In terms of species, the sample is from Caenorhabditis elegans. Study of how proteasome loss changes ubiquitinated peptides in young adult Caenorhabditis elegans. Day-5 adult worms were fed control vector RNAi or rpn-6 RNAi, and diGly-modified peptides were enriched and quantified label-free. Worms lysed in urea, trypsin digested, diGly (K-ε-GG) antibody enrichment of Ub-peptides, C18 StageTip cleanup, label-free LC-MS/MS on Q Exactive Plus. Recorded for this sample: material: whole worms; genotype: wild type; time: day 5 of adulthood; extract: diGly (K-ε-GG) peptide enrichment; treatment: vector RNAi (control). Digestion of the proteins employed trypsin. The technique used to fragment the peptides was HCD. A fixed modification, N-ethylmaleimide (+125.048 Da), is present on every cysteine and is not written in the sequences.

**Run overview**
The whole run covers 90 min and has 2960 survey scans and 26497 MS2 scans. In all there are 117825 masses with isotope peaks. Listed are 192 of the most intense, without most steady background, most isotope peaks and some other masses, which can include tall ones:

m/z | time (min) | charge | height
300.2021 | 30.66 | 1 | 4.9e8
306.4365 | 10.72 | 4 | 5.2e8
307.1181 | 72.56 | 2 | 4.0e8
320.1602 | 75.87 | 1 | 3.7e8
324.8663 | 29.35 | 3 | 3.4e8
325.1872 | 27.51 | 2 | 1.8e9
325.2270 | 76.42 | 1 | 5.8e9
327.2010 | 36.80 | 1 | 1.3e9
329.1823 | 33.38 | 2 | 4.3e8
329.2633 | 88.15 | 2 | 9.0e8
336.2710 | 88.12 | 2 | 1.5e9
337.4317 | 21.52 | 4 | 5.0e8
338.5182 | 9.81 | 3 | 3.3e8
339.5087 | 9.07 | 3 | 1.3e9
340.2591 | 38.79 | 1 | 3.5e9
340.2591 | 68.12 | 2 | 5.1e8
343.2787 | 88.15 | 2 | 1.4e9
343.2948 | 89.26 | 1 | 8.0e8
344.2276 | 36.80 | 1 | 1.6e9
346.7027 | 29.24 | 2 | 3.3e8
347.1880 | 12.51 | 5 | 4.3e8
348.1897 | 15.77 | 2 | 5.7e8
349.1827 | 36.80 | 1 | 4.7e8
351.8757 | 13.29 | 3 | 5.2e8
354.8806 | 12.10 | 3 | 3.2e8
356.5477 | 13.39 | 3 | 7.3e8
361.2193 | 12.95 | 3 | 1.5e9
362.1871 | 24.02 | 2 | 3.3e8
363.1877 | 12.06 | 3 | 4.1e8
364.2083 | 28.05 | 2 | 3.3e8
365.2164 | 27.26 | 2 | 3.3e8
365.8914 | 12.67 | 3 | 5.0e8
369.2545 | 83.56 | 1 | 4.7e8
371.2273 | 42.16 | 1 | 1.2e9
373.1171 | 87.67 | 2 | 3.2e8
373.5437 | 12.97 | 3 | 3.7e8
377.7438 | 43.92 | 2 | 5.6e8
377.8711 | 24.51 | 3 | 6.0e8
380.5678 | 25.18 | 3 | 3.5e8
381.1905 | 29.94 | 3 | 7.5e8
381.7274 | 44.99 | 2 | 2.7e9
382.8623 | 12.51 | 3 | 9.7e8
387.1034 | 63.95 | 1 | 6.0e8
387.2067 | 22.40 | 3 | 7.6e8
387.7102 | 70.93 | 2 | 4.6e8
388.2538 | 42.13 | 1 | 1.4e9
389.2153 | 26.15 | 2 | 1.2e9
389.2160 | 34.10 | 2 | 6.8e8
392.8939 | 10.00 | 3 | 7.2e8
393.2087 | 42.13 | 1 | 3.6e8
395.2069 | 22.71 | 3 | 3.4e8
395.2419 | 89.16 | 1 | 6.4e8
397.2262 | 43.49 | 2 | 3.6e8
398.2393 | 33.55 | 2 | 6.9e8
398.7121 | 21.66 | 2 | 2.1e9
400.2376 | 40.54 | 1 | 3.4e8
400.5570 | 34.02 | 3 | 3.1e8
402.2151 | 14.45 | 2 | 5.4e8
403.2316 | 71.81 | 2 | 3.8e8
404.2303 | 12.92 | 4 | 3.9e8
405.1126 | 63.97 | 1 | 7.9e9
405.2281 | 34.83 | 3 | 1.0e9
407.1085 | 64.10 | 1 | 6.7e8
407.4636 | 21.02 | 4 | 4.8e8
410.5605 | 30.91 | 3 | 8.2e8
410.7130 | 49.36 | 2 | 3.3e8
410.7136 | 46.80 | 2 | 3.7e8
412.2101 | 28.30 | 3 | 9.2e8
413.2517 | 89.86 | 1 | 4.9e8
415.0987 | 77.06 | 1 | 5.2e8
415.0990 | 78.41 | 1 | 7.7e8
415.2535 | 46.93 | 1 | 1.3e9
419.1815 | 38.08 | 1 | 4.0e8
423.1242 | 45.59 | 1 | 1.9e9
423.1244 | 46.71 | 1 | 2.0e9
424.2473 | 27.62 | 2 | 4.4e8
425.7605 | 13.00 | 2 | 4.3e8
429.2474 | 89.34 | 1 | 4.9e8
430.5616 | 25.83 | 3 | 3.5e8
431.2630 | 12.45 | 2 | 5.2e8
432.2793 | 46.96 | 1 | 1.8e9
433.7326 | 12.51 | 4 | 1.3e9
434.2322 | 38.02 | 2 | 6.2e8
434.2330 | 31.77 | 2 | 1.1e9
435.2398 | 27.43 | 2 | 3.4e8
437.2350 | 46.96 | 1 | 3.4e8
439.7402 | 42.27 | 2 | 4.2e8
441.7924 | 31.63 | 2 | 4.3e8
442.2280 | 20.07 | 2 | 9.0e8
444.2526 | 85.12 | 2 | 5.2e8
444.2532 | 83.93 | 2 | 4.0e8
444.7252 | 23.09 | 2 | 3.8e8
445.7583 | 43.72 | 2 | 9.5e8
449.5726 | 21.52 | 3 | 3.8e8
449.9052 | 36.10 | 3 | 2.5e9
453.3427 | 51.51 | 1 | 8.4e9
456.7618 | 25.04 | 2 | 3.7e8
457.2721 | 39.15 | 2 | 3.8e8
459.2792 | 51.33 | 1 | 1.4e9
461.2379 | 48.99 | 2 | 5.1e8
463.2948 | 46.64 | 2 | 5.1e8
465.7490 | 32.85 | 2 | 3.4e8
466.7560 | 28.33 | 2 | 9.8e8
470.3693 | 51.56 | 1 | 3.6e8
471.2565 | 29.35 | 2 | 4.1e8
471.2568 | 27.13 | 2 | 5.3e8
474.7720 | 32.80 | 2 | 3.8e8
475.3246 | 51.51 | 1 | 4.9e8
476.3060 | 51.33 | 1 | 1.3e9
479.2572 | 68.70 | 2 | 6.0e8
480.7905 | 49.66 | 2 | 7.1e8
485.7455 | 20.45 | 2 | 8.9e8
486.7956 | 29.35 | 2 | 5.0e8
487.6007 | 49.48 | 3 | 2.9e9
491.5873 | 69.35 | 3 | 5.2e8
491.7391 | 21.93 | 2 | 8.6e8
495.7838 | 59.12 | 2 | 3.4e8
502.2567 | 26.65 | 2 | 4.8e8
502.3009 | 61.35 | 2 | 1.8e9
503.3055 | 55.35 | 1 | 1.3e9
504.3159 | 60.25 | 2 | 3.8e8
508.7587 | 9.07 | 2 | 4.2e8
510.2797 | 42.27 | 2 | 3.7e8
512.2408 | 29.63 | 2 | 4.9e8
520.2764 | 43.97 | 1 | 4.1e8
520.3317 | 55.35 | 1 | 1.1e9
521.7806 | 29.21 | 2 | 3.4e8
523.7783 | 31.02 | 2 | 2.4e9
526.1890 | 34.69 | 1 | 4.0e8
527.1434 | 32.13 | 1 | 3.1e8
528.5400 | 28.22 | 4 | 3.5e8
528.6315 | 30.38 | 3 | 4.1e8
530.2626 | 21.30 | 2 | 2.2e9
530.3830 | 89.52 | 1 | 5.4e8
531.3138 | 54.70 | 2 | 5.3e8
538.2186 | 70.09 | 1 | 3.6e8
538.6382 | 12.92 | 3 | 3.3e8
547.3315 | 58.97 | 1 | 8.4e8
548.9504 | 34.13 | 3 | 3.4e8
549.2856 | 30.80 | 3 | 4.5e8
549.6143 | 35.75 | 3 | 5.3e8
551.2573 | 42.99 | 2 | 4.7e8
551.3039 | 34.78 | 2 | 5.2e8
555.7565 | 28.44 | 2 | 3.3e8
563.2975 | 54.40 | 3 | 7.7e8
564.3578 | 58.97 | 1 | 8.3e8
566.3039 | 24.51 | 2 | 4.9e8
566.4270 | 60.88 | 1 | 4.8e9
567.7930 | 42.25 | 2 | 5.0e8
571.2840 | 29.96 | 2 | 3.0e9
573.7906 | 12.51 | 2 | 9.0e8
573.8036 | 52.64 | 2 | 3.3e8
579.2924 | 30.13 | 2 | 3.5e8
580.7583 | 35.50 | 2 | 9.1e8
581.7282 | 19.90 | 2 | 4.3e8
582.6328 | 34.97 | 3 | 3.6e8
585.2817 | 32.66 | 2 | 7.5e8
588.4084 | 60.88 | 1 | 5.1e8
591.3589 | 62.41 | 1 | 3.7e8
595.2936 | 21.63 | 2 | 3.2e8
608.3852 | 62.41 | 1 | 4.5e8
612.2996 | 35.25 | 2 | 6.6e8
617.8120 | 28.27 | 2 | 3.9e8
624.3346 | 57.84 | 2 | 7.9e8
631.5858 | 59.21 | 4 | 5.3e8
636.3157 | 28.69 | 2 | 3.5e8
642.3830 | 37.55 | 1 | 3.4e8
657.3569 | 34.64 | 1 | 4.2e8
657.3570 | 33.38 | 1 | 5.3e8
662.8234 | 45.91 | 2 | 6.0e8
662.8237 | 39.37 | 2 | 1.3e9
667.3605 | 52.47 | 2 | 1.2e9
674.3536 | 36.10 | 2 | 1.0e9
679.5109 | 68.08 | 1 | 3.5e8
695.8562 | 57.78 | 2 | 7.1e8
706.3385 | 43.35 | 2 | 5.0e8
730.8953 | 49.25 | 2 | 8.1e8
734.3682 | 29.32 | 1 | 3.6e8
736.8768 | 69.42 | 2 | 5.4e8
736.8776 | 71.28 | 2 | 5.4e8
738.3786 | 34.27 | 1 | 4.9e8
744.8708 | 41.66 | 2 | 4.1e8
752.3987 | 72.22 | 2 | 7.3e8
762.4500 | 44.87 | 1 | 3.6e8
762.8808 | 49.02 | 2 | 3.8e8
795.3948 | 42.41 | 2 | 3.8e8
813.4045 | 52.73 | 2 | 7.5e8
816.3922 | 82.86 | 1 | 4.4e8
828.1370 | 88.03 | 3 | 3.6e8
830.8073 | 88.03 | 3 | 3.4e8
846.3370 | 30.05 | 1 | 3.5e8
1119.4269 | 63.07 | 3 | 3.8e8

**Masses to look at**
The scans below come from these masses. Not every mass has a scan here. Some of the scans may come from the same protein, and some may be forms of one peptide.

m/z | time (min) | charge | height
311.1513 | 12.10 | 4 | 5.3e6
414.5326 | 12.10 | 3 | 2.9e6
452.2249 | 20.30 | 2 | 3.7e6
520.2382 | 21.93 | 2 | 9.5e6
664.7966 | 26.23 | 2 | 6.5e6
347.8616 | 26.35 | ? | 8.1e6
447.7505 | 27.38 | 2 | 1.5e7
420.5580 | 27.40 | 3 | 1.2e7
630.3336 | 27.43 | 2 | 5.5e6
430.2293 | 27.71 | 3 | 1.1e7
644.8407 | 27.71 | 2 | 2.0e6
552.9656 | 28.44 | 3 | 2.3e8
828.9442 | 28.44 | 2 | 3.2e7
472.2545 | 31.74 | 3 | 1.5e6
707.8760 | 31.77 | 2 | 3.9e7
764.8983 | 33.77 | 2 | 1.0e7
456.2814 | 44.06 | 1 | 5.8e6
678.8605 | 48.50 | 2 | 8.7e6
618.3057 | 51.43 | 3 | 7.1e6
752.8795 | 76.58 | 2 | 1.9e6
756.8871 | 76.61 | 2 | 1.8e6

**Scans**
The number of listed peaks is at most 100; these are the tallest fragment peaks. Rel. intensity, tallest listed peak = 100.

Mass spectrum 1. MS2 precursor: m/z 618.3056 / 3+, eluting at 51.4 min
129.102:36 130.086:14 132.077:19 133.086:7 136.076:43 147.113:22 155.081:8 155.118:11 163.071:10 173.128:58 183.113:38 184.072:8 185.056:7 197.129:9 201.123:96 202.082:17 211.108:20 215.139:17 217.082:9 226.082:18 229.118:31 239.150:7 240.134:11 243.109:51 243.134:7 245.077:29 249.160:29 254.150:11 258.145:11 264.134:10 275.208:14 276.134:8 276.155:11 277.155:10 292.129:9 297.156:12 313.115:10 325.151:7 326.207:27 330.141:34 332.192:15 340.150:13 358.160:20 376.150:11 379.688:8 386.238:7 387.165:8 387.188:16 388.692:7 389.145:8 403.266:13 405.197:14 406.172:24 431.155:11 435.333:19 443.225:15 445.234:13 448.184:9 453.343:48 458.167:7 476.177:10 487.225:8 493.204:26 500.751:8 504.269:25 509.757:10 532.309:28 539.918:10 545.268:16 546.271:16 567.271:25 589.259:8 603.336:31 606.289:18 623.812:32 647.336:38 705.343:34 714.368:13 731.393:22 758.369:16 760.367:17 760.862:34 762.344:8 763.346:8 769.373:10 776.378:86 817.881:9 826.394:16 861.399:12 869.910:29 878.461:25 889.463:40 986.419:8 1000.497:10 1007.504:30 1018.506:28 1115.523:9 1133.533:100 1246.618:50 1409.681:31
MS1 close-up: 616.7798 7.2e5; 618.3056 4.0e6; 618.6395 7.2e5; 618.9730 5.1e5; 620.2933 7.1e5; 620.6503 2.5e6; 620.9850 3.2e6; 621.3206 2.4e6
Possible sequences:
#1 LSNQYIDEIEDEQKK isolated at M+1 0.99
Source protein: Nematode polyprotein allergen related, post-translationnally cleaved, the diverse 14.5 kDa cleavage products bind lipids and retinol (164.6 kD) (Npa-1) (npa-1, G5EF32)
Peak labels: 129.102: y1-H2O | 130.086: y1-NH3 | 136.076: imm Y | 147.113: y1 | 173.128: a2 | 183.113: b2-H2O | 184.072: int. SN-H2O | 201.123: b2 | 202.082: int. SN | 215.139: int. EI-CO | 217.082: int. DE-CO | 229.118: int. ID | 243.109: int. NQ | 243.134: int. EI | 245.077: int. DE | 249.160: int. YI-CO | 258.145: y4-NH3++ | 264.134: int. QY-CO | 275.208: y2 | 277.155: int. YI | 292.129: int. QY | 297.156: b3-H2O | 330.141: int. SNQ | 340.150: int. IDE-H2O | 358.160: int. IDE | 379.688: y6-H2O++ | 386.238: y3-NH3 | 388.692: y6++ | 403.266: y3 | 406.172: int. NQY | 443.225: b4 | 445.234: y7++ | 493.204: int. SNQY | 500.751: y8-H2O++ | 509.757: y8++ | 532.309: y4 | 567.271: y9++ | 589.259: b5-NH3 | 606.289: b5 | 623.812: y10++ | 647.336: y5 | 705.343: y11++ | 758.369: y6-H2O | 760.367: y12-H2O++ | 760.862: y12-NH3++ | 769.373: y12++ | 776.378: y6 | 817.881: y13-NH3++ | 826.394: y13++ | 861.399: y14-NH3++ | 869.910: y14++ | 889.463: y7 | 1000.497: y8-H2O | 1018.506: y8 | 1115.523: y9-H2O | 1133.533: y9 | 1246.618: y10 | 1409.681: y11

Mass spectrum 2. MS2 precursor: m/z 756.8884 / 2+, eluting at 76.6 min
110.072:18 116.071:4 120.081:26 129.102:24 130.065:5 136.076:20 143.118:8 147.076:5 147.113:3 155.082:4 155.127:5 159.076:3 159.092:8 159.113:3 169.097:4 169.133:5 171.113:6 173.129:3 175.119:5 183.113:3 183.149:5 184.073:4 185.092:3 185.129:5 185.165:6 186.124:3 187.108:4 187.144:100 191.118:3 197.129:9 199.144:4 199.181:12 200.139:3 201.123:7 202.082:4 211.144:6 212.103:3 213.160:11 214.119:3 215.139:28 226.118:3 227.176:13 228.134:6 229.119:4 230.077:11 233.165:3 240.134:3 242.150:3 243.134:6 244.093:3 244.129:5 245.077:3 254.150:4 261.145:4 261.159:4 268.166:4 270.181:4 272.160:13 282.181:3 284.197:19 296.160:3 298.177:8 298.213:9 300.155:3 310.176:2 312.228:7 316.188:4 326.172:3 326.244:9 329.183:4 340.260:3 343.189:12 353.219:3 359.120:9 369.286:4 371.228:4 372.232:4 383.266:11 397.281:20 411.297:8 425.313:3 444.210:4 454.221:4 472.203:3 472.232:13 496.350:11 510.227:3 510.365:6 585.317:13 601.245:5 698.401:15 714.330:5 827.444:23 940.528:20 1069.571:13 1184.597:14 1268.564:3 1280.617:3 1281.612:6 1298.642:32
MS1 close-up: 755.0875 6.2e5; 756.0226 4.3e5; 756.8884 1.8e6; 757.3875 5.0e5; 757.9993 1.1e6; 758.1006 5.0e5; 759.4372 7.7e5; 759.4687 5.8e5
Possible sequences:
#1 TLNDELELIEGMK(+8) 0.50
#2 TLNDELEIIEGMK(+8) 0.50
Source protein: Chaperonin homolog Hsp-60, mitochondrial (hsp-60, P50140)
Peak labels (first sequence): 155.127: y1 | 187.144: a2 | 197.129: b2-H2O | 215.139: b2 | 300.155: int. IEG | 329.183: b3 | 343.189: y3 | 359.120: int. NDE | 444.210: b4 | 454.221: y4-H2O | 472.203: int. LNDE | 472.232: y4 | 585.317: y5 | 698.401: y6 | 827.444: y7 | 940.528: y8 | 1069.571: y9 | 1184.597: y10 | 1281.612: y11-NH3 | 1298.642: y11

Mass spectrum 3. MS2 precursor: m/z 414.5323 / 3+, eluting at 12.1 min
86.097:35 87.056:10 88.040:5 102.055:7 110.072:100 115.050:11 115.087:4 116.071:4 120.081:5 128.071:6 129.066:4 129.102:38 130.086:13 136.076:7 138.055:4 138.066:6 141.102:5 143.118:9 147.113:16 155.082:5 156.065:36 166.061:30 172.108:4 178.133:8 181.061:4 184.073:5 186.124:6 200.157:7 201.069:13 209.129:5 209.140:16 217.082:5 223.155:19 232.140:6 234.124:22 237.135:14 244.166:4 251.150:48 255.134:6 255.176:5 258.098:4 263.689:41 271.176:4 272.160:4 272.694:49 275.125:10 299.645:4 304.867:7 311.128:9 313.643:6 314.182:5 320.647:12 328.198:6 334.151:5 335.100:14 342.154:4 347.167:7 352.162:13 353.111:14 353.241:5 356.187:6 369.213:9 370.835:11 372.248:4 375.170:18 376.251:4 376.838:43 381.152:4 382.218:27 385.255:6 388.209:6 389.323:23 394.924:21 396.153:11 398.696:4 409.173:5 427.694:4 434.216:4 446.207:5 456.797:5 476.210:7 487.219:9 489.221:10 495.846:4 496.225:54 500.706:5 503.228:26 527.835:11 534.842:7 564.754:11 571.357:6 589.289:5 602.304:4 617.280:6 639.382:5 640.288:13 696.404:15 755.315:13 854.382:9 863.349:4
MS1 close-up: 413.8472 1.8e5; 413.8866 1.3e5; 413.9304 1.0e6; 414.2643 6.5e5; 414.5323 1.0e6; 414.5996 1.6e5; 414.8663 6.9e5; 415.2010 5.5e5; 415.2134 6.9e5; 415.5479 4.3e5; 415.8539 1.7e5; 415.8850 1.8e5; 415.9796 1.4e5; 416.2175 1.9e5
Possible sequences:
#1 LHHVDHGACK 0.99
Source protein: Nematode polyprotein allergen related, post-translationnally cleaved, the diverse 14.5 kDa cleavage products bind lipids and retinol (164.6 kD) (Npa-1) (npa-1, G5EF32)
Peak labels: 86.097: imm L/I | 88.040: imm D | 110.072: imm H | 129.102: y1-H2O | 130.086: y1-NH3 | 147.113: y1 | 223.155: a2 | 251.150: b2 | 320.647: y5++ | 352.162: int. HVD | 375.170: y2 | 376.838: y9+++ | 381.152: int. DHGA | 388.209: b3 | 398.696: b7++ | 427.694: y7++ | 434.216: b8++ | 446.207: y3 | 487.219: y8-H2O++ | 489.221: int. HHVD | 496.225: y8++ | 503.228: y4 | 564.754: y9++ | 602.304: b5 | 640.288: y5 | 755.315: y6 | 854.382: y7

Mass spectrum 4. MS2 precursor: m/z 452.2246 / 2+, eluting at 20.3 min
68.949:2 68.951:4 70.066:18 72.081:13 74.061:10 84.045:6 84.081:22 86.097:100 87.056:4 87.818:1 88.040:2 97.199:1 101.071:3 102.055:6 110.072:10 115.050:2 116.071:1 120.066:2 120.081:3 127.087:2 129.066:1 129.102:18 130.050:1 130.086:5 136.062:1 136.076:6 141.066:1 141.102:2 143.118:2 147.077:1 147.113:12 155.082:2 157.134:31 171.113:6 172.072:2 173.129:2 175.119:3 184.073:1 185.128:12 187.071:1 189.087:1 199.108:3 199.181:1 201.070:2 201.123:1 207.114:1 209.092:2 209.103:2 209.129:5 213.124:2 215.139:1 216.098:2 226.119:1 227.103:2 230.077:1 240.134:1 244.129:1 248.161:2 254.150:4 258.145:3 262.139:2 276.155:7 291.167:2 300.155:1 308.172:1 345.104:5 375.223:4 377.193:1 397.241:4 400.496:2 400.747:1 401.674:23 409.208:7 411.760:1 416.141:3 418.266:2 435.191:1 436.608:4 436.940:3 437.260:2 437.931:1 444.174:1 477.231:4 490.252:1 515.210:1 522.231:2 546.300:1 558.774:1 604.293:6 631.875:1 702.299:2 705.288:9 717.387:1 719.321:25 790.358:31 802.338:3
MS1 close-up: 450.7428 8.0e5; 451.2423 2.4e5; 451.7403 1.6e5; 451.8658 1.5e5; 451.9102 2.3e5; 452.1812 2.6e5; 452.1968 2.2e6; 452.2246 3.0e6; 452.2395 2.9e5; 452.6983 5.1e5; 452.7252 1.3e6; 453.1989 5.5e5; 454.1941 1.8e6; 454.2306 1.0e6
Possible sequences:
#1 LADNDVEK 0.99
Source protein: Nematode polyprotein allergen related, post-translationnally cleaved, the diverse 14.5 kDa cleavage products bind lipids and retinol (164.6 kD) (Npa-1) (npa-1, G5EF32)
Peak labels: 72.081: imm V | 84.045: imm E-H2O | 84.081: imm K-NH3 | 86.097: imm L/I | 87.056: imm N | 88.040: imm D | 102.055: imm E | 129.102: y1-H2O | 130.086: y1-NH3 | 147.113: y1 | 157.134: a2 | 185.128: b2 | 187.071: int. AD | 230.077: int. DN | 258.145: y2-H2O | 276.155: y2 | 300.155: b3 | 345.104: int. DND | 375.223: y3 | 416.141: int. ADND | 444.174: int. DNDV | 490.252: y4 | 604.293: y5 | 702.299: y6-NH3 | 719.321: y6 | 790.358: y7

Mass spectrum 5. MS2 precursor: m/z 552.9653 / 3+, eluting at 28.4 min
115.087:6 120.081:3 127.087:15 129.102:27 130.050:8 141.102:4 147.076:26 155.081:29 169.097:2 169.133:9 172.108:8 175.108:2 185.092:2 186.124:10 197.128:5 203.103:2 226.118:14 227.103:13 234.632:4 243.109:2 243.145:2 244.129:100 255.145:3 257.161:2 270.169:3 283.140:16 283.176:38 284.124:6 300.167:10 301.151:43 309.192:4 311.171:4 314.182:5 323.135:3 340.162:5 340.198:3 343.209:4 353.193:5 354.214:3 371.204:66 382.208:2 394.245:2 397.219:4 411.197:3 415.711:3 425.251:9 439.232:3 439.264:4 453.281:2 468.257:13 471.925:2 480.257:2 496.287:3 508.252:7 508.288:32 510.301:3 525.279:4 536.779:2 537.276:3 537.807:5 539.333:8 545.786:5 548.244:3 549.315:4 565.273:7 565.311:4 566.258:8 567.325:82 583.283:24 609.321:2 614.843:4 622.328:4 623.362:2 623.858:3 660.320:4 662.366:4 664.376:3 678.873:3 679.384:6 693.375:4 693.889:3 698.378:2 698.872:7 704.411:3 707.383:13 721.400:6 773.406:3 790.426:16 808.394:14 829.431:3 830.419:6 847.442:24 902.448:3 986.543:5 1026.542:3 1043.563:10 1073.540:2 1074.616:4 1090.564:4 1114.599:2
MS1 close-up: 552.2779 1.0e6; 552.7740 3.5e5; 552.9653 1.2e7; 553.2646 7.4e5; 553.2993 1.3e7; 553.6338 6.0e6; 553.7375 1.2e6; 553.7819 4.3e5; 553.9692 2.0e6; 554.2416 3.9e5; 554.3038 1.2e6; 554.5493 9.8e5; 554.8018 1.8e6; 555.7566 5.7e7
Possible sequences:
#1 K(gg)GAPVPGKPGAPGQGPQ 0.99
Source protein: Histone H2A.V (htz-1, Q27511)
Peak labels: 127.087: int. PG-CO | 130.050: y1-NH3 | 141.102: int. AP-CO | 147.076: y1 | 155.081: int. PG | 169.097: int. AP | 169.133: int. PV-CO | 186.124: int. GK | 197.128: int. PV | 226.118: b4-NH3++ | 227.103: y2-NH3 | 234.632: b4++ | 243.109: int. GQG | 244.129: y2 | 283.140: b2-NH3 | 283.176: int. PGK | 284.124: y3-NH3 | 300.167: b2 | 301.151: y3 | 340.162: int. PGQG | 340.198: int. GKPG | 343.209: a3 | 353.193: b3-H2O | 354.214: int. KPGA | 371.204: b3 | 411.197: y4-H2O | 425.251: b8++ | 468.257: b4 | 508.252: int. PGAPGQ | 508.288: int. PGKPGA | 537.276: y12-NH3++ | 537.807: b11++ | 539.333: a5 | 545.786: y12++ | 549.315: b5-H2O | 566.258: y6-NH3 | 567.325: b5 | 583.283: y6 | 614.843: b13++ | 664.376: b6 | 678.873: b14++ | 698.378: b15-H2O++ | 698.872: b15-NH3++ | 707.383: b15++ | 721.400: b7 | 808.394: y9 | 986.543: b10-NH3 | 1073.540: y12-NH3 | 1090.564: y12

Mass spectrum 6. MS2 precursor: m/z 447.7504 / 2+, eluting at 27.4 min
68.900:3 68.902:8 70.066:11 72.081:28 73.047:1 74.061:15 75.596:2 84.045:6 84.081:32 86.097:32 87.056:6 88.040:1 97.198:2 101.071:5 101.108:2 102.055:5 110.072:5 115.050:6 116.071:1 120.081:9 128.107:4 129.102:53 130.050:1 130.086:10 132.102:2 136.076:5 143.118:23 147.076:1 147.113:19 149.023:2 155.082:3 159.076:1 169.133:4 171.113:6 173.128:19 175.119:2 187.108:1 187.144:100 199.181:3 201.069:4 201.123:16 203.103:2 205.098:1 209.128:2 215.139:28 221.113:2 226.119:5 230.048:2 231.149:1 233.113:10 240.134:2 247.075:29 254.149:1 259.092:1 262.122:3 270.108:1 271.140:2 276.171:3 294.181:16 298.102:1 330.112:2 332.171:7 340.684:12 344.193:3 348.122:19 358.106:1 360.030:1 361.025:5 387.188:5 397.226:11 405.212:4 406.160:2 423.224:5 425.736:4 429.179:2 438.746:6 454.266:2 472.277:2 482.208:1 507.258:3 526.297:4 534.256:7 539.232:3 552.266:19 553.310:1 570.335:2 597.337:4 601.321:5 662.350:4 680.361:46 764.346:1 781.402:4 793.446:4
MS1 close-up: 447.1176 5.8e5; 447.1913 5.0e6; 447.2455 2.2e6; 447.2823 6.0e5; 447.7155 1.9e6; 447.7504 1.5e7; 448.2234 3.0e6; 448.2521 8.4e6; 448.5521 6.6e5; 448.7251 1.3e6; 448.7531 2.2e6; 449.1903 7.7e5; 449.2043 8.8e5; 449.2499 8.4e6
Possible sequences:
#1 TLKEEFK 0.99
Source protein: Nematode polyprotein allergen related, post-translationnally cleaved, the diverse 14.5 kDa cleavage products bind lipids and retinol (164.6 kD) (Npa-1) (npa-1, G5EF32)
Peak labels: 74.061: a1 | 84.045: imm E-H2O | 84.081: imm K-NH3 | 86.097: imm L/I | 101.108: imm K | 102.055: imm E | 120.081: imm F | 129.102: y1-H2O | 130.086: y1-NH3 | 147.113: y1 | 187.144: a2 | 215.139: b2 | 259.092: int. EE | 276.171: y2-H2O | 294.181: y2 | 332.171: y5-NH3++ | 340.684: y5++ | 387.188: int. KEE | 397.226: y6++ | 405.212: y3-H2O | 406.160: int. EEF | 423.224: y3 | 438.746: prec-H2O++ | 454.266: b4-H2O | 472.277: b4 | 534.256: y4-H2O | 552.266: y4 | 601.321: b5 | 662.350: y5-H2O | 680.361: y5 | 793.446: y6

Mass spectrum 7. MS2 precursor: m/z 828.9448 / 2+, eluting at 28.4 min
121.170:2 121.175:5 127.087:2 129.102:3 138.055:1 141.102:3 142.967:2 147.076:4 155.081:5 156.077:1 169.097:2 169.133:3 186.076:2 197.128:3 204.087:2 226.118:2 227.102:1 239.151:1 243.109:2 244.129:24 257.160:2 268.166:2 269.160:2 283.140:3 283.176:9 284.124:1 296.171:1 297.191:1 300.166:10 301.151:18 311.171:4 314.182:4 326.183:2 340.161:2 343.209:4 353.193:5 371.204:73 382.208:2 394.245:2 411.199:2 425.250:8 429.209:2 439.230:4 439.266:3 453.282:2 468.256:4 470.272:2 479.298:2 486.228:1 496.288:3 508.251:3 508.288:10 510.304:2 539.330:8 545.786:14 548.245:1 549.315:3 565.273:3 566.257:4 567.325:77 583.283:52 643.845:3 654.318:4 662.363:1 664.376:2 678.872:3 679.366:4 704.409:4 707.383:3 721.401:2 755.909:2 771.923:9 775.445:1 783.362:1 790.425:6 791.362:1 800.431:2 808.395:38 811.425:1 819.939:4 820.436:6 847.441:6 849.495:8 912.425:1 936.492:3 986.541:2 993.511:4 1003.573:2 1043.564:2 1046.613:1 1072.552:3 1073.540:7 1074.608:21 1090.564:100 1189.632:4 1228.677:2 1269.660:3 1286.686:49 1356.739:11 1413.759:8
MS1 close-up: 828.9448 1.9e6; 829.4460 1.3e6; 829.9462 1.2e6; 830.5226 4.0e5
Same neutral mass as scan 5, at another charge and at about the same time. Shared peaks include scan 5's b15++, y1, y2, y3, y6, y9, y12 and y12++.
Possible sequences:
#1 K(gg)GAPVPGKPGAPGQGPQ 0.99
Source protein: Histone H2A.V (htz-1, Q27511)
Peak labels: 127.087: int. PG-CO | 141.102: int. AP-CO | 147.076: y1 | 155.081: int. PG | 169.097: int. AP | 169.133: int. PV-CO | 197.128: int. PV | 226.118: y2-H2O | 227.102: y2-NH3 | 243.109: int. GQG | 244.129: y2 | 268.166: int. APV | 283.140: b2-NH3 | 283.176: int. PGK | 284.124: y3-NH3 | 300.166: b2 | 301.151: y3 | 340.161: int. PGQG | 343.209: a3 | 353.193: b3-H2O | 371.204: b3 | 411.199: y4-H2O | 425.250: b8++ | 429.209: y4 | 468.256: b4 | 479.298: int. PVPGK | 486.228: y5 | 508.251: int. PGAPGQ | 508.288: int. PGKPGA | 539.330: a5 | 545.786: y12++ | 549.315: b5-H2O | 566.257: y6-NH3 | 567.325: b5 | 583.283: y6 | 643.845: y14++ | 654.318: y7 | 664.376: b6 | 678.872: b14++ | 679.366: y15++ | 707.383: b15++ | 721.401: b7 | 755.909: b16++ | 791.362: y9-NH3 | 808.395: y9 | 819.939: prec-H2O++ | 820.436: prec-NH3++ | 849.495: b8 | 936.492: y10 | 986.541: b10-NH3 | 993.511: y11 | 1003.573: b10 | 1046.613: a11 | 1073.540: y12-NH3 | 1074.608: b11 | 1090.564: y12 | 1189.632: y13 | 1228.677: b13 | 1269.660: y14-NH3 | 1286.686: y14 | 1356.739: b14 | 1413.759: b15

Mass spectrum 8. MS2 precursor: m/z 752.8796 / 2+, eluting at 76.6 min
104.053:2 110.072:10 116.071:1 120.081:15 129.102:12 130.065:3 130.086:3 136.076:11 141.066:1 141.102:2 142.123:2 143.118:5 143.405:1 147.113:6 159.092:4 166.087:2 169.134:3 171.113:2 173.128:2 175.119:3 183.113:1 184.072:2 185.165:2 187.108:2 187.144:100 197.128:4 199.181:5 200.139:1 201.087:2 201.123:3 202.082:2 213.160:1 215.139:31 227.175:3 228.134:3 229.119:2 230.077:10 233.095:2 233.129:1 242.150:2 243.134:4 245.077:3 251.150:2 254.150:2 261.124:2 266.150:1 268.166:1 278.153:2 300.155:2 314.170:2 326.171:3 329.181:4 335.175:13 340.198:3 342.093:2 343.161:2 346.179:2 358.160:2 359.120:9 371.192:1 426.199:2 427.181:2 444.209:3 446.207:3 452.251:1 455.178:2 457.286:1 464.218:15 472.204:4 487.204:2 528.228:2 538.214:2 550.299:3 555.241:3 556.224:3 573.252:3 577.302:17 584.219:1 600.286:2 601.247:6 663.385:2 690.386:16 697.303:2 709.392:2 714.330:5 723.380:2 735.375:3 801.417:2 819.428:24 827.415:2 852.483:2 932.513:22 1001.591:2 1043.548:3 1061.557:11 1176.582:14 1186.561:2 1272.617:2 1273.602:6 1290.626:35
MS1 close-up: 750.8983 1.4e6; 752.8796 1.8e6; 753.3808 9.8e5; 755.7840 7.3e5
Possible sequences:
#1 TLNDELEIIEGMK 0.70
#2 TLNDELELIEGMK 0.25
Source protein: Chaperonin homolog Hsp-60, mitochondrial (hsp-60, P50140)
Peak labels (first sequence): 104.053: imm M | 129.102: y1-H2O | 130.086: y1-NH3 | 147.113: y1 | 187.144: a2 | 197.128: b2-H2O | 199.181: int. II-CO | 200.139: int. LN-CO | 202.082: int. ND-CO | 215.139: b2 | 227.175: int. II | 228.134: int. LN | 230.077: int. ND | 243.134: int. EL | 245.077: int. DE | 261.124: y2-NH3 | 278.153: y2 | 300.155: int. IEG | 329.181: b3 | 335.175: y3 | 343.161: int. LND | 358.160: int. DEL | 359.120: int. NDE | 426.199: b4-H2O | 427.181: b4-NH3 | 444.209: b4 | 446.207: y4-H2O | 464.218: y4 | 472.204: int. LNDE | 487.204: int. DELE | 555.241: b5-H2O | 556.224: b5-NH3 | 573.252: b5 | 577.302: y5 | 690.386: y6 | 801.417: y7-H2O | 819.428: y7 | 932.513: y8 | 1043.548: y9-H2O | 1061.557: y9 | 1176.582: y10 | 1272.617: y11-H2O | 1273.602: y11-NH3 | 1290.626: y11

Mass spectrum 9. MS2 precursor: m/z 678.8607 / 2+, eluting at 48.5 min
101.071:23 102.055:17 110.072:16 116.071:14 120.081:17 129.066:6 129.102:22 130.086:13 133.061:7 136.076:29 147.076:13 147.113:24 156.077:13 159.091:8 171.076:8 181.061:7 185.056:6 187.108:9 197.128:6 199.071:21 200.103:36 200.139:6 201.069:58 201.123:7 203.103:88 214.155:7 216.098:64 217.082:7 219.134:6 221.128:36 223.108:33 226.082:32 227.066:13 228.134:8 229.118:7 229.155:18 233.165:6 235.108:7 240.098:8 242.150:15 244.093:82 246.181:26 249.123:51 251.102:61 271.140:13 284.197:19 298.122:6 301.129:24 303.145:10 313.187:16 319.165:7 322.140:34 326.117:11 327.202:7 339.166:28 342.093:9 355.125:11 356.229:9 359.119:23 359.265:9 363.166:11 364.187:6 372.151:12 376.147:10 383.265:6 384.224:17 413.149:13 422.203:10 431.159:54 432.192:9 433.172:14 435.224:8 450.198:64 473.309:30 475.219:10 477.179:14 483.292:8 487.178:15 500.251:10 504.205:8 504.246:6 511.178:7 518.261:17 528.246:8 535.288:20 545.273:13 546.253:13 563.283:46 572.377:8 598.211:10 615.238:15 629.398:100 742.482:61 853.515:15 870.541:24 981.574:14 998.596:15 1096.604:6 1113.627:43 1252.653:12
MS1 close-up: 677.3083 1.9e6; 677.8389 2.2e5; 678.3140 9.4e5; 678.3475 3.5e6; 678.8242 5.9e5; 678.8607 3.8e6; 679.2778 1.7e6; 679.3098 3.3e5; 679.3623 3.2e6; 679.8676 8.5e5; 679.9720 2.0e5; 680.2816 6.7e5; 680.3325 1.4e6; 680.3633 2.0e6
Possible sequences:
#1 NEDQQIGVNIVK 0.99
Source protein: Chaperonin homolog Hsp-60, mitochondrial (hsp-60, P50140)
Peak labels: 101.071: imm Q | 102.055: imm E | 129.102: y1-H2O | 130.086: y1-NH3 | 147.113: y1 | 216.098: a2 | 226.082: b2-H2O | 227.066: b2-NH3 | 229.155: y2-NH3 | 244.093: b2 | 246.181: y2 | 271.140: int. GVN | 327.202: int. VNI | 342.093: b3-NH3 | 359.119: b3 | 359.265: y3 | 372.151: int. DQQ | 384.224: int. IGVN | 473.309: y4 | 487.178: b4 | 572.377: y5 | 598.211: b5-NH3 | 615.238: b5 | 629.398: y6 | 742.482: y7 | 853.515: y8-NH3 | 870.541: y8 | 981.574: y9-NH3 | 998.596: y9 | 1096.604: y10-NH3 | 1113.627: y10

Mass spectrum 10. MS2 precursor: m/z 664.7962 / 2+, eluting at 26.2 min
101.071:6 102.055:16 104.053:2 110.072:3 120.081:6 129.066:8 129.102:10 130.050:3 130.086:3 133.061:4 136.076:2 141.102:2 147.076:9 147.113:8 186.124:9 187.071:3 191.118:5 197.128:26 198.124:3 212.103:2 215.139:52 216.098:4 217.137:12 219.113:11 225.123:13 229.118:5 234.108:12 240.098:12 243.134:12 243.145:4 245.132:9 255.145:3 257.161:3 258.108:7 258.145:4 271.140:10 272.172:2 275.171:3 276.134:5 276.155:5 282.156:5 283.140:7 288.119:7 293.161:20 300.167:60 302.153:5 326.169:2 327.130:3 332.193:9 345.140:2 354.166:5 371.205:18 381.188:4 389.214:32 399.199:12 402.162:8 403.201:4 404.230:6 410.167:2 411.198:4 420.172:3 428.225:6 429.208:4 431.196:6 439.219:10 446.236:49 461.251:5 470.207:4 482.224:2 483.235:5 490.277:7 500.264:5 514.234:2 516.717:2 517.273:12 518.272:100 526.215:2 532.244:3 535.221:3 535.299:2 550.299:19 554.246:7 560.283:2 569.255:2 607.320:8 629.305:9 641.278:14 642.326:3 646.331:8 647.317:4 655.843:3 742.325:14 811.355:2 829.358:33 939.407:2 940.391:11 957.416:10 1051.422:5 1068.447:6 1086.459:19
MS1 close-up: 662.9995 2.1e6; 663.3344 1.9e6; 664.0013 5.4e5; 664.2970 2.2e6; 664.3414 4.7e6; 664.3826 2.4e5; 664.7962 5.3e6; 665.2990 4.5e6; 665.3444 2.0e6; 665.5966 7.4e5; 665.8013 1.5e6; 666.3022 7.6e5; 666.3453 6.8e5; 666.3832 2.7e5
Possible sequences:
#1 EIEQSTSDYEK 0.99
Source protein: Chaperonin homolog Hsp-60, mitochondrial (hsp-60, P50140)
Peak labels: 101.071: imm Q | 102.055: a1 | 129.102: y1-H2O | 130.086: y1-NH3 | 136.076: imm Y | 147.113: y1 | 215.139: a2 | 225.123: b2-H2O | 243.134: b2 | 258.145: y2-H2O | 276.155: y2 | 327.130: int. EQS-H2O | 345.140: int. EQS | 354.166: b3-H2O | 439.219: y3 | 470.207: y8-H2O++ | 482.224: b4-H2O | 535.221: y9-NH3++ | 554.246: y4 | 569.255: b5-H2O | 641.278: y5 | 742.325: y6 | 829.358: y7 | 939.407: y8-H2O | 940.391: y8-NH3 | 957.416: y8 | 1068.447: y9-H2O | 1086.459: y9

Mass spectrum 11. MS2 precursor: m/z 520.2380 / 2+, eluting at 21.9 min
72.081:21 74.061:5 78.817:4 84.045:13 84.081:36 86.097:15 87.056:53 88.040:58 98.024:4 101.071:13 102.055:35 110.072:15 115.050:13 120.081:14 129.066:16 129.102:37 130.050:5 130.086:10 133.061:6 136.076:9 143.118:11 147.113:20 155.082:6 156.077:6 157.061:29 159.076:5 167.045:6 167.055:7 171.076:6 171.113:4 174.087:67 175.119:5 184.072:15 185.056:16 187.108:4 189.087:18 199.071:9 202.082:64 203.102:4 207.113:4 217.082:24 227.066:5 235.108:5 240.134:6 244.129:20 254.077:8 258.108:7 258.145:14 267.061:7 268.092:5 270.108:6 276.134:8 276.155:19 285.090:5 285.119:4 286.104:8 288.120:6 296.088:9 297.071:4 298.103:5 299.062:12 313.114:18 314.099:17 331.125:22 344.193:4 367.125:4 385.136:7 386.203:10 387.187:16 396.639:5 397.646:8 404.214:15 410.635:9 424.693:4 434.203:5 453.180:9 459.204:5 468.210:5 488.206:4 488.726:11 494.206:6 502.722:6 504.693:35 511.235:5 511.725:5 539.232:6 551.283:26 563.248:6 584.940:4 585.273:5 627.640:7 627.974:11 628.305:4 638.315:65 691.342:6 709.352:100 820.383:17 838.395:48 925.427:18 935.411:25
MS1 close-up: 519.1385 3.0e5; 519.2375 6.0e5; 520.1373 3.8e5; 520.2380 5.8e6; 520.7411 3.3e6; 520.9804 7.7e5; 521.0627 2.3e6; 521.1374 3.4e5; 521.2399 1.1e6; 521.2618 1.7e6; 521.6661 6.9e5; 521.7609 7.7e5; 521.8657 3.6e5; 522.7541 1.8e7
Possible sequences:
#1 NSEASFQEK 0.99
Source protein: Nematode polyprotein allergen related, post-translationnally cleaved, the diverse 14.5 kDa cleavage products bind lipids and retinol (164.6 kD) (Npa-1) (npa-1, G5EF32)
Peak labels: 84.045: imm E-H2O | 84.081: imm K-NH3 | 87.056: a1 | 101.071: imm Q | 102.055: imm E | 120.081: imm F | 129.102: y1-H2O | 130.086: y1-NH3 | 147.113: y1 | 159.076: int. AS | 174.087: a2 | 184.072: b2-H2O | 185.056: b2-NH3 | 189.087: int. SE-CO | 199.071: int. SE-H2O | 202.082: b2 | 207.113: int. SF-CO | 217.082: int. SE | 235.108: int. SF | 258.108: int. QE | 258.145: y2-H2O | 270.108: int. SEA-H2O | 276.134: int. FQ | 276.155: y2 | 288.120: int. SEA | 313.114: b3-H2O | 314.099: b3-NH3 | 331.125: b3 | 385.136: b4-NH3 | 386.203: y3-H2O | 387.187: y3-NH3 | 404.214: y3 | 434.203: int. ASFQ | 511.235: prec-H2O++ | 511.725: prec-NH3++ | 551.283: y4 | 638.315: y5 | 691.342: y6-H2O | 709.352: y6 | 820.383: y7-H2O | 838.395: y7 | 925.427: y8

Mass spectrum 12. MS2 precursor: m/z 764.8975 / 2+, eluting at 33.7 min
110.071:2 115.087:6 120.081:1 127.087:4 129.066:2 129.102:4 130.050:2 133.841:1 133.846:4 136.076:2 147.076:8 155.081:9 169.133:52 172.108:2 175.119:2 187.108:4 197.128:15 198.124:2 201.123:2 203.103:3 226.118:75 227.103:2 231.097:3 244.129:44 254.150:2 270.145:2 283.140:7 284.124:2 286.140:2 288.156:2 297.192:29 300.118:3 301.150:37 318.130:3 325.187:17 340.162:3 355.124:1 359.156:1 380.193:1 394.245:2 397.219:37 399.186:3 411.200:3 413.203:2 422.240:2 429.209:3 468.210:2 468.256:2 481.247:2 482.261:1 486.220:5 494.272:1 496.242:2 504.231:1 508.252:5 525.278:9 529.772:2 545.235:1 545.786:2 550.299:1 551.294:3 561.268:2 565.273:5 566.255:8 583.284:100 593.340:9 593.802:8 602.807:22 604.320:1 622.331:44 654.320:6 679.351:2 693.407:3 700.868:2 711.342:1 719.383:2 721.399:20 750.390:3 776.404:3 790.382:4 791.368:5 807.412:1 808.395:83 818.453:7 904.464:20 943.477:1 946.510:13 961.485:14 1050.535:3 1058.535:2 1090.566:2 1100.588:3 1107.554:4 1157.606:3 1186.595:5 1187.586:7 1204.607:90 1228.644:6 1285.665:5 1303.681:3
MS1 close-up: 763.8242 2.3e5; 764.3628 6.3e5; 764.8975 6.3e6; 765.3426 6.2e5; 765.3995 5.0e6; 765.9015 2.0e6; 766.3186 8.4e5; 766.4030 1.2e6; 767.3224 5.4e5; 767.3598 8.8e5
Against scan 5, this peptide measures about 128.09 Da lighter. The peaks in common include scan 5's y1, y2, y3, y6 and y9.
Possible sequences:
#1 GAPVPGK(gg)PGAPGQGPQ 0.99
Source protein: Histone H2A.V (htz-1, Q27511)
Peak labels: 127.087: int. PG-CO | 129.066: b2 | 130.050: y1-NH3 | 147.076: y1 | 155.081: int. PG | 169.133: int. PV-CO | 197.128: int. PV | 198.124: a3 | 226.118: b3 | 227.103: y2-NH3 | 244.129: y2 | 254.150: int. VPG | 283.140: y3-H2O | 284.124: y3-NH3 | 297.192: a4 | 301.150: y3 | 325.187: b4 | 340.162: int. PGQG | 380.193: int. PGAPG | 394.245: a5 | 397.219: int. PGK(gg) | 411.200: y4-H2O | 422.240: b5 | 429.209: y4 | 468.256: int. K(gg)PGA | 494.272: int. PGK(gg)P | 508.252: int. PGAPGQ | 551.294: int. PGK(gg)PG | 566.255: y6-NH3 | 583.284: y6 | 593.340: int. PVPGK(gg) | 602.807: y12++ | 622.331: int. PGK(gg)PGA | 654.320: y7 | 693.407: a7 | 700.868: y14++ | 711.342: y8 | 721.399: b7 | 791.368: y9-NH3 | 808.395: y9 | 818.453: b8 | 946.510: b10 | 1050.535: y10 | 1100.588: b12 | 1107.554: y11 | 1187.586: y12-NH3 | 1204.607: y12 | 1228.644: b13 | 1285.665: b14 | 1303.681: y13

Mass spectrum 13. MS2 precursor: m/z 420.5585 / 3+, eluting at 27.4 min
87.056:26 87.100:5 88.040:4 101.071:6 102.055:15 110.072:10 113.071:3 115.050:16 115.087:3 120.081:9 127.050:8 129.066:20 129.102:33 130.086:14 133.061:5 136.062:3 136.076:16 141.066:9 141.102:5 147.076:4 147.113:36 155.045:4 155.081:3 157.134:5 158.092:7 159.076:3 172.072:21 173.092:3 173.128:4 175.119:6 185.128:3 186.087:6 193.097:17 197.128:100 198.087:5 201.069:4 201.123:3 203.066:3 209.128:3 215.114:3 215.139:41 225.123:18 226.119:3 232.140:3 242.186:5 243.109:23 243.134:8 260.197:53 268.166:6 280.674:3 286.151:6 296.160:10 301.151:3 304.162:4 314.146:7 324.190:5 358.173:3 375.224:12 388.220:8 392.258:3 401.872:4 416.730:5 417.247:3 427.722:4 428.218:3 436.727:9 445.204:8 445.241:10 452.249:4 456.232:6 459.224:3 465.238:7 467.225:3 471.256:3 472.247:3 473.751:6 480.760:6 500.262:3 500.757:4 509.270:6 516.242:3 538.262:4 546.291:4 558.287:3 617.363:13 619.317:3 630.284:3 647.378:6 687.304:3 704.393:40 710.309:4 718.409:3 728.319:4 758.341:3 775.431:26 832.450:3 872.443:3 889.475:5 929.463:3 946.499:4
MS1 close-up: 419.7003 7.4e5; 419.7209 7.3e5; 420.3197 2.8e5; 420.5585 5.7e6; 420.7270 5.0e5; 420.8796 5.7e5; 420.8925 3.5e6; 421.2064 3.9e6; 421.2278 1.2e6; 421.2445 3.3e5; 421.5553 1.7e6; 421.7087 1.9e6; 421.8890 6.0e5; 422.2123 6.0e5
Possible sequences:
#1 ELAGNASK(gg)DLK 0.99
Source protein: Histone H2A.V (htz-1, Q27511)
Peak labels: 87.056: imm N | 88.040: imm D | 102.055: a1 | 129.102: y1-H2O | 130.086: y1-NH3 | 147.113: y1 | 215.139: a2 | 225.123: b2-H2O | 242.186: y2-H2O | 243.109: int. AGN | 243.134: b2 | 260.197: y2 | 296.160: b3-H2O | 314.146: int. AGNA | 375.224: y3 | 388.220: y6++ | 436.727: y7-NH3++ | 445.204: int. SK(gg)D | 445.241: y7++ | 465.238: y8-NH3++ | 467.225: b5-H2O | 471.256: int. K(gg)DL | 473.751: y8++ | 500.262: y9-H2O++ | 500.757: y9-NH3++ | 509.270: y9++ | 516.242: int. ASK(gg)D | 538.262: b6-H2O | 558.287: int. SK(gg)DL | 617.363: y4 | 704.393: y5 | 775.431: y6 | 872.443: y7-NH3 | 889.475: y7 | 929.463: y8-NH3 | 946.499: y8

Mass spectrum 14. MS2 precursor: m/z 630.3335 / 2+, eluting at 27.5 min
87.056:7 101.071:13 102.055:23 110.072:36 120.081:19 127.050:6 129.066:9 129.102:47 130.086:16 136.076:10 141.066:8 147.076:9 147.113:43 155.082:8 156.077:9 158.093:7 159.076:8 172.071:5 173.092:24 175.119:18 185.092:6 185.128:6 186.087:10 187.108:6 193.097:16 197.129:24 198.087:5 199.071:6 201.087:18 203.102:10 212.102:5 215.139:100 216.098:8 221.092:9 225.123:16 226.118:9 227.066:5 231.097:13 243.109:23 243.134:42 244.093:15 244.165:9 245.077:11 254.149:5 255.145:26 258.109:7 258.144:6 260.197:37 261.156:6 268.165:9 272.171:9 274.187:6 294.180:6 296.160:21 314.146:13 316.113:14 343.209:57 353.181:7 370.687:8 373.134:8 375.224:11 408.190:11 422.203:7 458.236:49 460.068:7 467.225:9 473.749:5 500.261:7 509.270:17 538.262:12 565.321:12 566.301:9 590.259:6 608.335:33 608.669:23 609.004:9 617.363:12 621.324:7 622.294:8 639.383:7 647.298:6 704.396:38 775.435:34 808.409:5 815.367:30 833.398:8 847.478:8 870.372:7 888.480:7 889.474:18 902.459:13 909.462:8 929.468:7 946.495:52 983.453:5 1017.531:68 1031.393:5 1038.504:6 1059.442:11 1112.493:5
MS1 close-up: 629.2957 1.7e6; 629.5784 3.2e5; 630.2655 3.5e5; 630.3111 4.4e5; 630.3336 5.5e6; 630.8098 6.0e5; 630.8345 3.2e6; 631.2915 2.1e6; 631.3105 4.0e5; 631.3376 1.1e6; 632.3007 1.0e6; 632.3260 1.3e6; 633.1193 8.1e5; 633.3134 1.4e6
Same neutral mass as scan 13, at another charge and at about the same time. Shared peaks include scan 13's y3, y4, y5, y6, y7, y8, y8++ and y9++.
Possible sequences:
#1 ELAGNASK(gg)DLK 0.99
Source protein: Histone H2A.V (htz-1, Q27511)
Peak labels: 87.056: imm N | 102.055: a1 | 129.102: y1-H2O | 130.086: y1-NH3 | 147.113: y1 | 215.139: a2 | 225.123: b2-H2O | 243.109: int. AGN | 243.134: b2 | 260.197: y2 | 296.160: b3-H2O | 314.146: int. AGNA | 353.181: b4-H2O | 375.224: y3 | 467.225: b5-H2O | 473.749: y8++ | 500.261: y9-H2O++ | 509.270: y9++ | 538.262: b6-H2O | 617.363: y4 | 621.324: prec-H2O++ | 704.396: y5 | 775.435: y6 | 889.474: y7 | 929.468: y8-NH3 | 946.495: y8 | 1017.531: y9

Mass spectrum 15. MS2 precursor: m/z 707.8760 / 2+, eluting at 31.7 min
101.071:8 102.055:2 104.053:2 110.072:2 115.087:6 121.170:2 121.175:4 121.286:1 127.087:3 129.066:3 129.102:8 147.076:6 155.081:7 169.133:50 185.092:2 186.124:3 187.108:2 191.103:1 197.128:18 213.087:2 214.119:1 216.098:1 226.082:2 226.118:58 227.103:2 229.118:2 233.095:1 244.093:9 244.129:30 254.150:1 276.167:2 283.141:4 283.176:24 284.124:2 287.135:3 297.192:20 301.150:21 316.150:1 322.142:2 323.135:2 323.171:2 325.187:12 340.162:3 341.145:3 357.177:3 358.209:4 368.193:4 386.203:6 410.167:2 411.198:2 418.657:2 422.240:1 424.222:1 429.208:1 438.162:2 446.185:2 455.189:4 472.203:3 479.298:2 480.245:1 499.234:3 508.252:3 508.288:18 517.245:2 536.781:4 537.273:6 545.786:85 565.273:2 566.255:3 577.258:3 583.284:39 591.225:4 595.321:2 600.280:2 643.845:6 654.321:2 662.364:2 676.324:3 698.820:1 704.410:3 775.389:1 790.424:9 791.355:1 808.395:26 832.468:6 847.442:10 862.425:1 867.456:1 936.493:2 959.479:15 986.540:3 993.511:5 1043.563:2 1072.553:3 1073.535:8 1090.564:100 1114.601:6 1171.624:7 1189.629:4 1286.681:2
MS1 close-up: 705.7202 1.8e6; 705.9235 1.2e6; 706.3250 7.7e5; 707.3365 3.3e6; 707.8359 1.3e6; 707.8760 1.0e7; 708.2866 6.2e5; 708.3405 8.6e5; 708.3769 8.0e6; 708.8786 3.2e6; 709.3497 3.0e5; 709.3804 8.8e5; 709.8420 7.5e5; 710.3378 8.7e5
Compared with scan 12, the neutral mass is about 114.04 Da lighter. The peaks in common include scan 12's b5, y1, y2, y3, y4, y6, y7 and y9. Shifted by that mass: scan 12's b8 to 704.410, b10 to 832.468, b12 to 986.540, b13 to 1114.601, b14 to 1171.624.
Possible sequences:
#1 GAPVPGKPGAPGQGPQ 0.99
Source protein: Histone H2A.V (htz-1, Q27511)
Peak labels: 101.071: a2 | 127.087: int. PG-CO | 129.066: b2 | 147.076: y1 | 155.081: int. PG | 169.133: int. PV-CO | 186.124: int. GK | 197.128: int. PV | 226.118: b3 | 227.103: y2-NH3 | 244.129: y2 | 254.150: int. VPG | 283.141: y3-H2O | 283.176: int. PGK | 284.124: y3-NH3 | 297.192: a4 | 301.150: y3 | 323.171: int. PGAP | 325.187: b4 | 340.162: int. PGQG | 411.198: y4-H2O | 422.240: b5 | 429.208: y4 | 479.298: int. PVPGK | 508.252: int. PGAPGQ | 508.288: int. PGKPGA | 537.273: y12-NH3++ | 545.786: y12++ | 566.255: y6-NH3 | 583.284: y6 | 595.321: y13++ | 643.845: y14++ | 654.321: y7 | 704.410: b8 | 808.395: y9 | 832.468: b10 | 936.493: y10 | 986.540: b12 | 993.511: y11 | 1073.535: y12-NH3 | 1090.564: y12 | 1114.601: b13 | 1171.624: b14 | 1189.629: y13 | 1286.681: y14

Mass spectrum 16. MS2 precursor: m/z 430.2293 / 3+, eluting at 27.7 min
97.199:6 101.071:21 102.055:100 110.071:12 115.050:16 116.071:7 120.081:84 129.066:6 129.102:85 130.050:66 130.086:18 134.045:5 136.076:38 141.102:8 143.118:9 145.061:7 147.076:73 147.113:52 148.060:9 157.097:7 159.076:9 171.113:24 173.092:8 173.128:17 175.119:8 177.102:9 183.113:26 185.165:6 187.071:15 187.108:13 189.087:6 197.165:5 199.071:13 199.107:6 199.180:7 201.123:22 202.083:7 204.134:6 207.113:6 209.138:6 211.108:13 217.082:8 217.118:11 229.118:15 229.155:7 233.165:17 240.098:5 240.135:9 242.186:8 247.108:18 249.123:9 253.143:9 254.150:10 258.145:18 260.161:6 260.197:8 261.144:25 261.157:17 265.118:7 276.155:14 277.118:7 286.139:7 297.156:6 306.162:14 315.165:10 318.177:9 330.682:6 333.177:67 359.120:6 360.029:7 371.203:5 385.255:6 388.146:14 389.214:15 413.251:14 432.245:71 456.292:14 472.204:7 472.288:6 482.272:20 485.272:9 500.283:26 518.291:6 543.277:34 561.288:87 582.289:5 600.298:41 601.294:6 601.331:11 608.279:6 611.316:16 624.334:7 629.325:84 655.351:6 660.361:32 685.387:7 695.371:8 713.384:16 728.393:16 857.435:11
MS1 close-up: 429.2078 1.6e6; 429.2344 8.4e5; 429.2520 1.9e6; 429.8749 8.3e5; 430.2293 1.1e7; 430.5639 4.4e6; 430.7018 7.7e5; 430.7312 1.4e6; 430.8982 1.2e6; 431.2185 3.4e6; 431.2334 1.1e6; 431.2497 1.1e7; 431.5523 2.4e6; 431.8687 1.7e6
Possible sequences:
#1 KIGGGSEVEVGEK 0.99
Source protein: Chaperonin homolog Hsp-60, mitochondrial (hsp-60, P50140)
Peak labels: 102.055: imm E | 129.102: y1-H2O | 130.086: y1-NH3 | 141.102: b3-H2O++ | 147.113: y1 | 202.083: int. GGS | 242.186: b2 | 258.145: y2-H2O | 276.155: y2 | 286.139: int. EVG | 306.162: b7-H2O++ | 315.165: b7++ | 330.682: y6++ | 333.177: y3 | 385.255: a5 | 413.251: b5 | 432.245: y4 | 472.288: a6 | 482.272: b6-H2O | 500.283: b6 | 543.277: y5-H2O | 561.288: y5 | 601.331: a7 | 611.316: b7-H2O | 629.325: b7 | 660.361: y6 | 728.393: b8 | 857.435: b9

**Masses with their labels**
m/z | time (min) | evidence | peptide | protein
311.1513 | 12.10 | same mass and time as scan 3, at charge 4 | LHHVDHGACK | npa-1
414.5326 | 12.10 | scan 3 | LHHVDHGACK | npa-1
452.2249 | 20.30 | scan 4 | LADNDVEK | npa-1
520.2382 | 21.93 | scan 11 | NSEASFQEK | npa-1
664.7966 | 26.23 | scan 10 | EIEQSTSDYEK | hsp-60
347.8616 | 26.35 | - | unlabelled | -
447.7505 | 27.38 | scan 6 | TLKEEFK | npa-1
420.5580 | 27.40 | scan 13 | ELAGNASK(gg)DLK | htz-1
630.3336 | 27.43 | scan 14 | ELAGNASK(gg)DLK | htz-1
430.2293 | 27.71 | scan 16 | KIGGGSEVEVGEK | hsp-60
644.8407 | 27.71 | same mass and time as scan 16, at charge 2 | KIGGGSEVEVGEK | hsp-60
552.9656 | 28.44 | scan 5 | K(gg)GAPVPGKPGAPGQGPQ | htz-1
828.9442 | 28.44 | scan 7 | K(gg)GAPVPGKPGAPGQGPQ | htz-1
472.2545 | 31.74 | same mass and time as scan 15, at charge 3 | GAPVPGKPGAPGQGPQ | htz-1
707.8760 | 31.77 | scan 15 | GAPVPGKPGAPGQGPQ | htz-1
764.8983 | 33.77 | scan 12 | GAPVPGK(gg)PGAPGQGPQ | htz-1
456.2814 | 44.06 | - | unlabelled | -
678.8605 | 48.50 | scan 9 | NEDQQIGVNIVK | hsp-60
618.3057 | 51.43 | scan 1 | LSNQYIDEIEDEQKK isolated at M+1 | npa-1
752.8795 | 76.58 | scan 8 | TLNDELEIIEGMK (I or L uncertain) | hsp-60
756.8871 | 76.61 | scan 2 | TLNDELELIEGMK(+8) (I or L uncertain) | hsp-60

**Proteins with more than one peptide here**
- Scans 1, 3, 4, 6 and 11: 5 peptides of Nematode polyprotein allergen related, post-translationnally cleaved, the diverse 14.5 kDa cleavage products bind lipids and retinol (164.6 kD) (Npa-1) (npa-1, G5EF32). These scans cover residues 103-110, 695-701, 1096-1105, 1292-1300 and 1391-1405 of its 1440 residues.
- Scans 2, 8, 9, 10 and 16: 5 peptides of Chaperonin homolog Hsp-60, mitochondrial (hsp-60, P50140). These scans cover residues 197-209, 368-378, 396-408 and 449-460 of its 568 residues.
- Scans 5, 7, 12, 13, 14 and 15: 3 peptides of Histone H2A.V (htz-1, Q27511). These scans cover residues 70-80 and 124-140 of its 140 residues.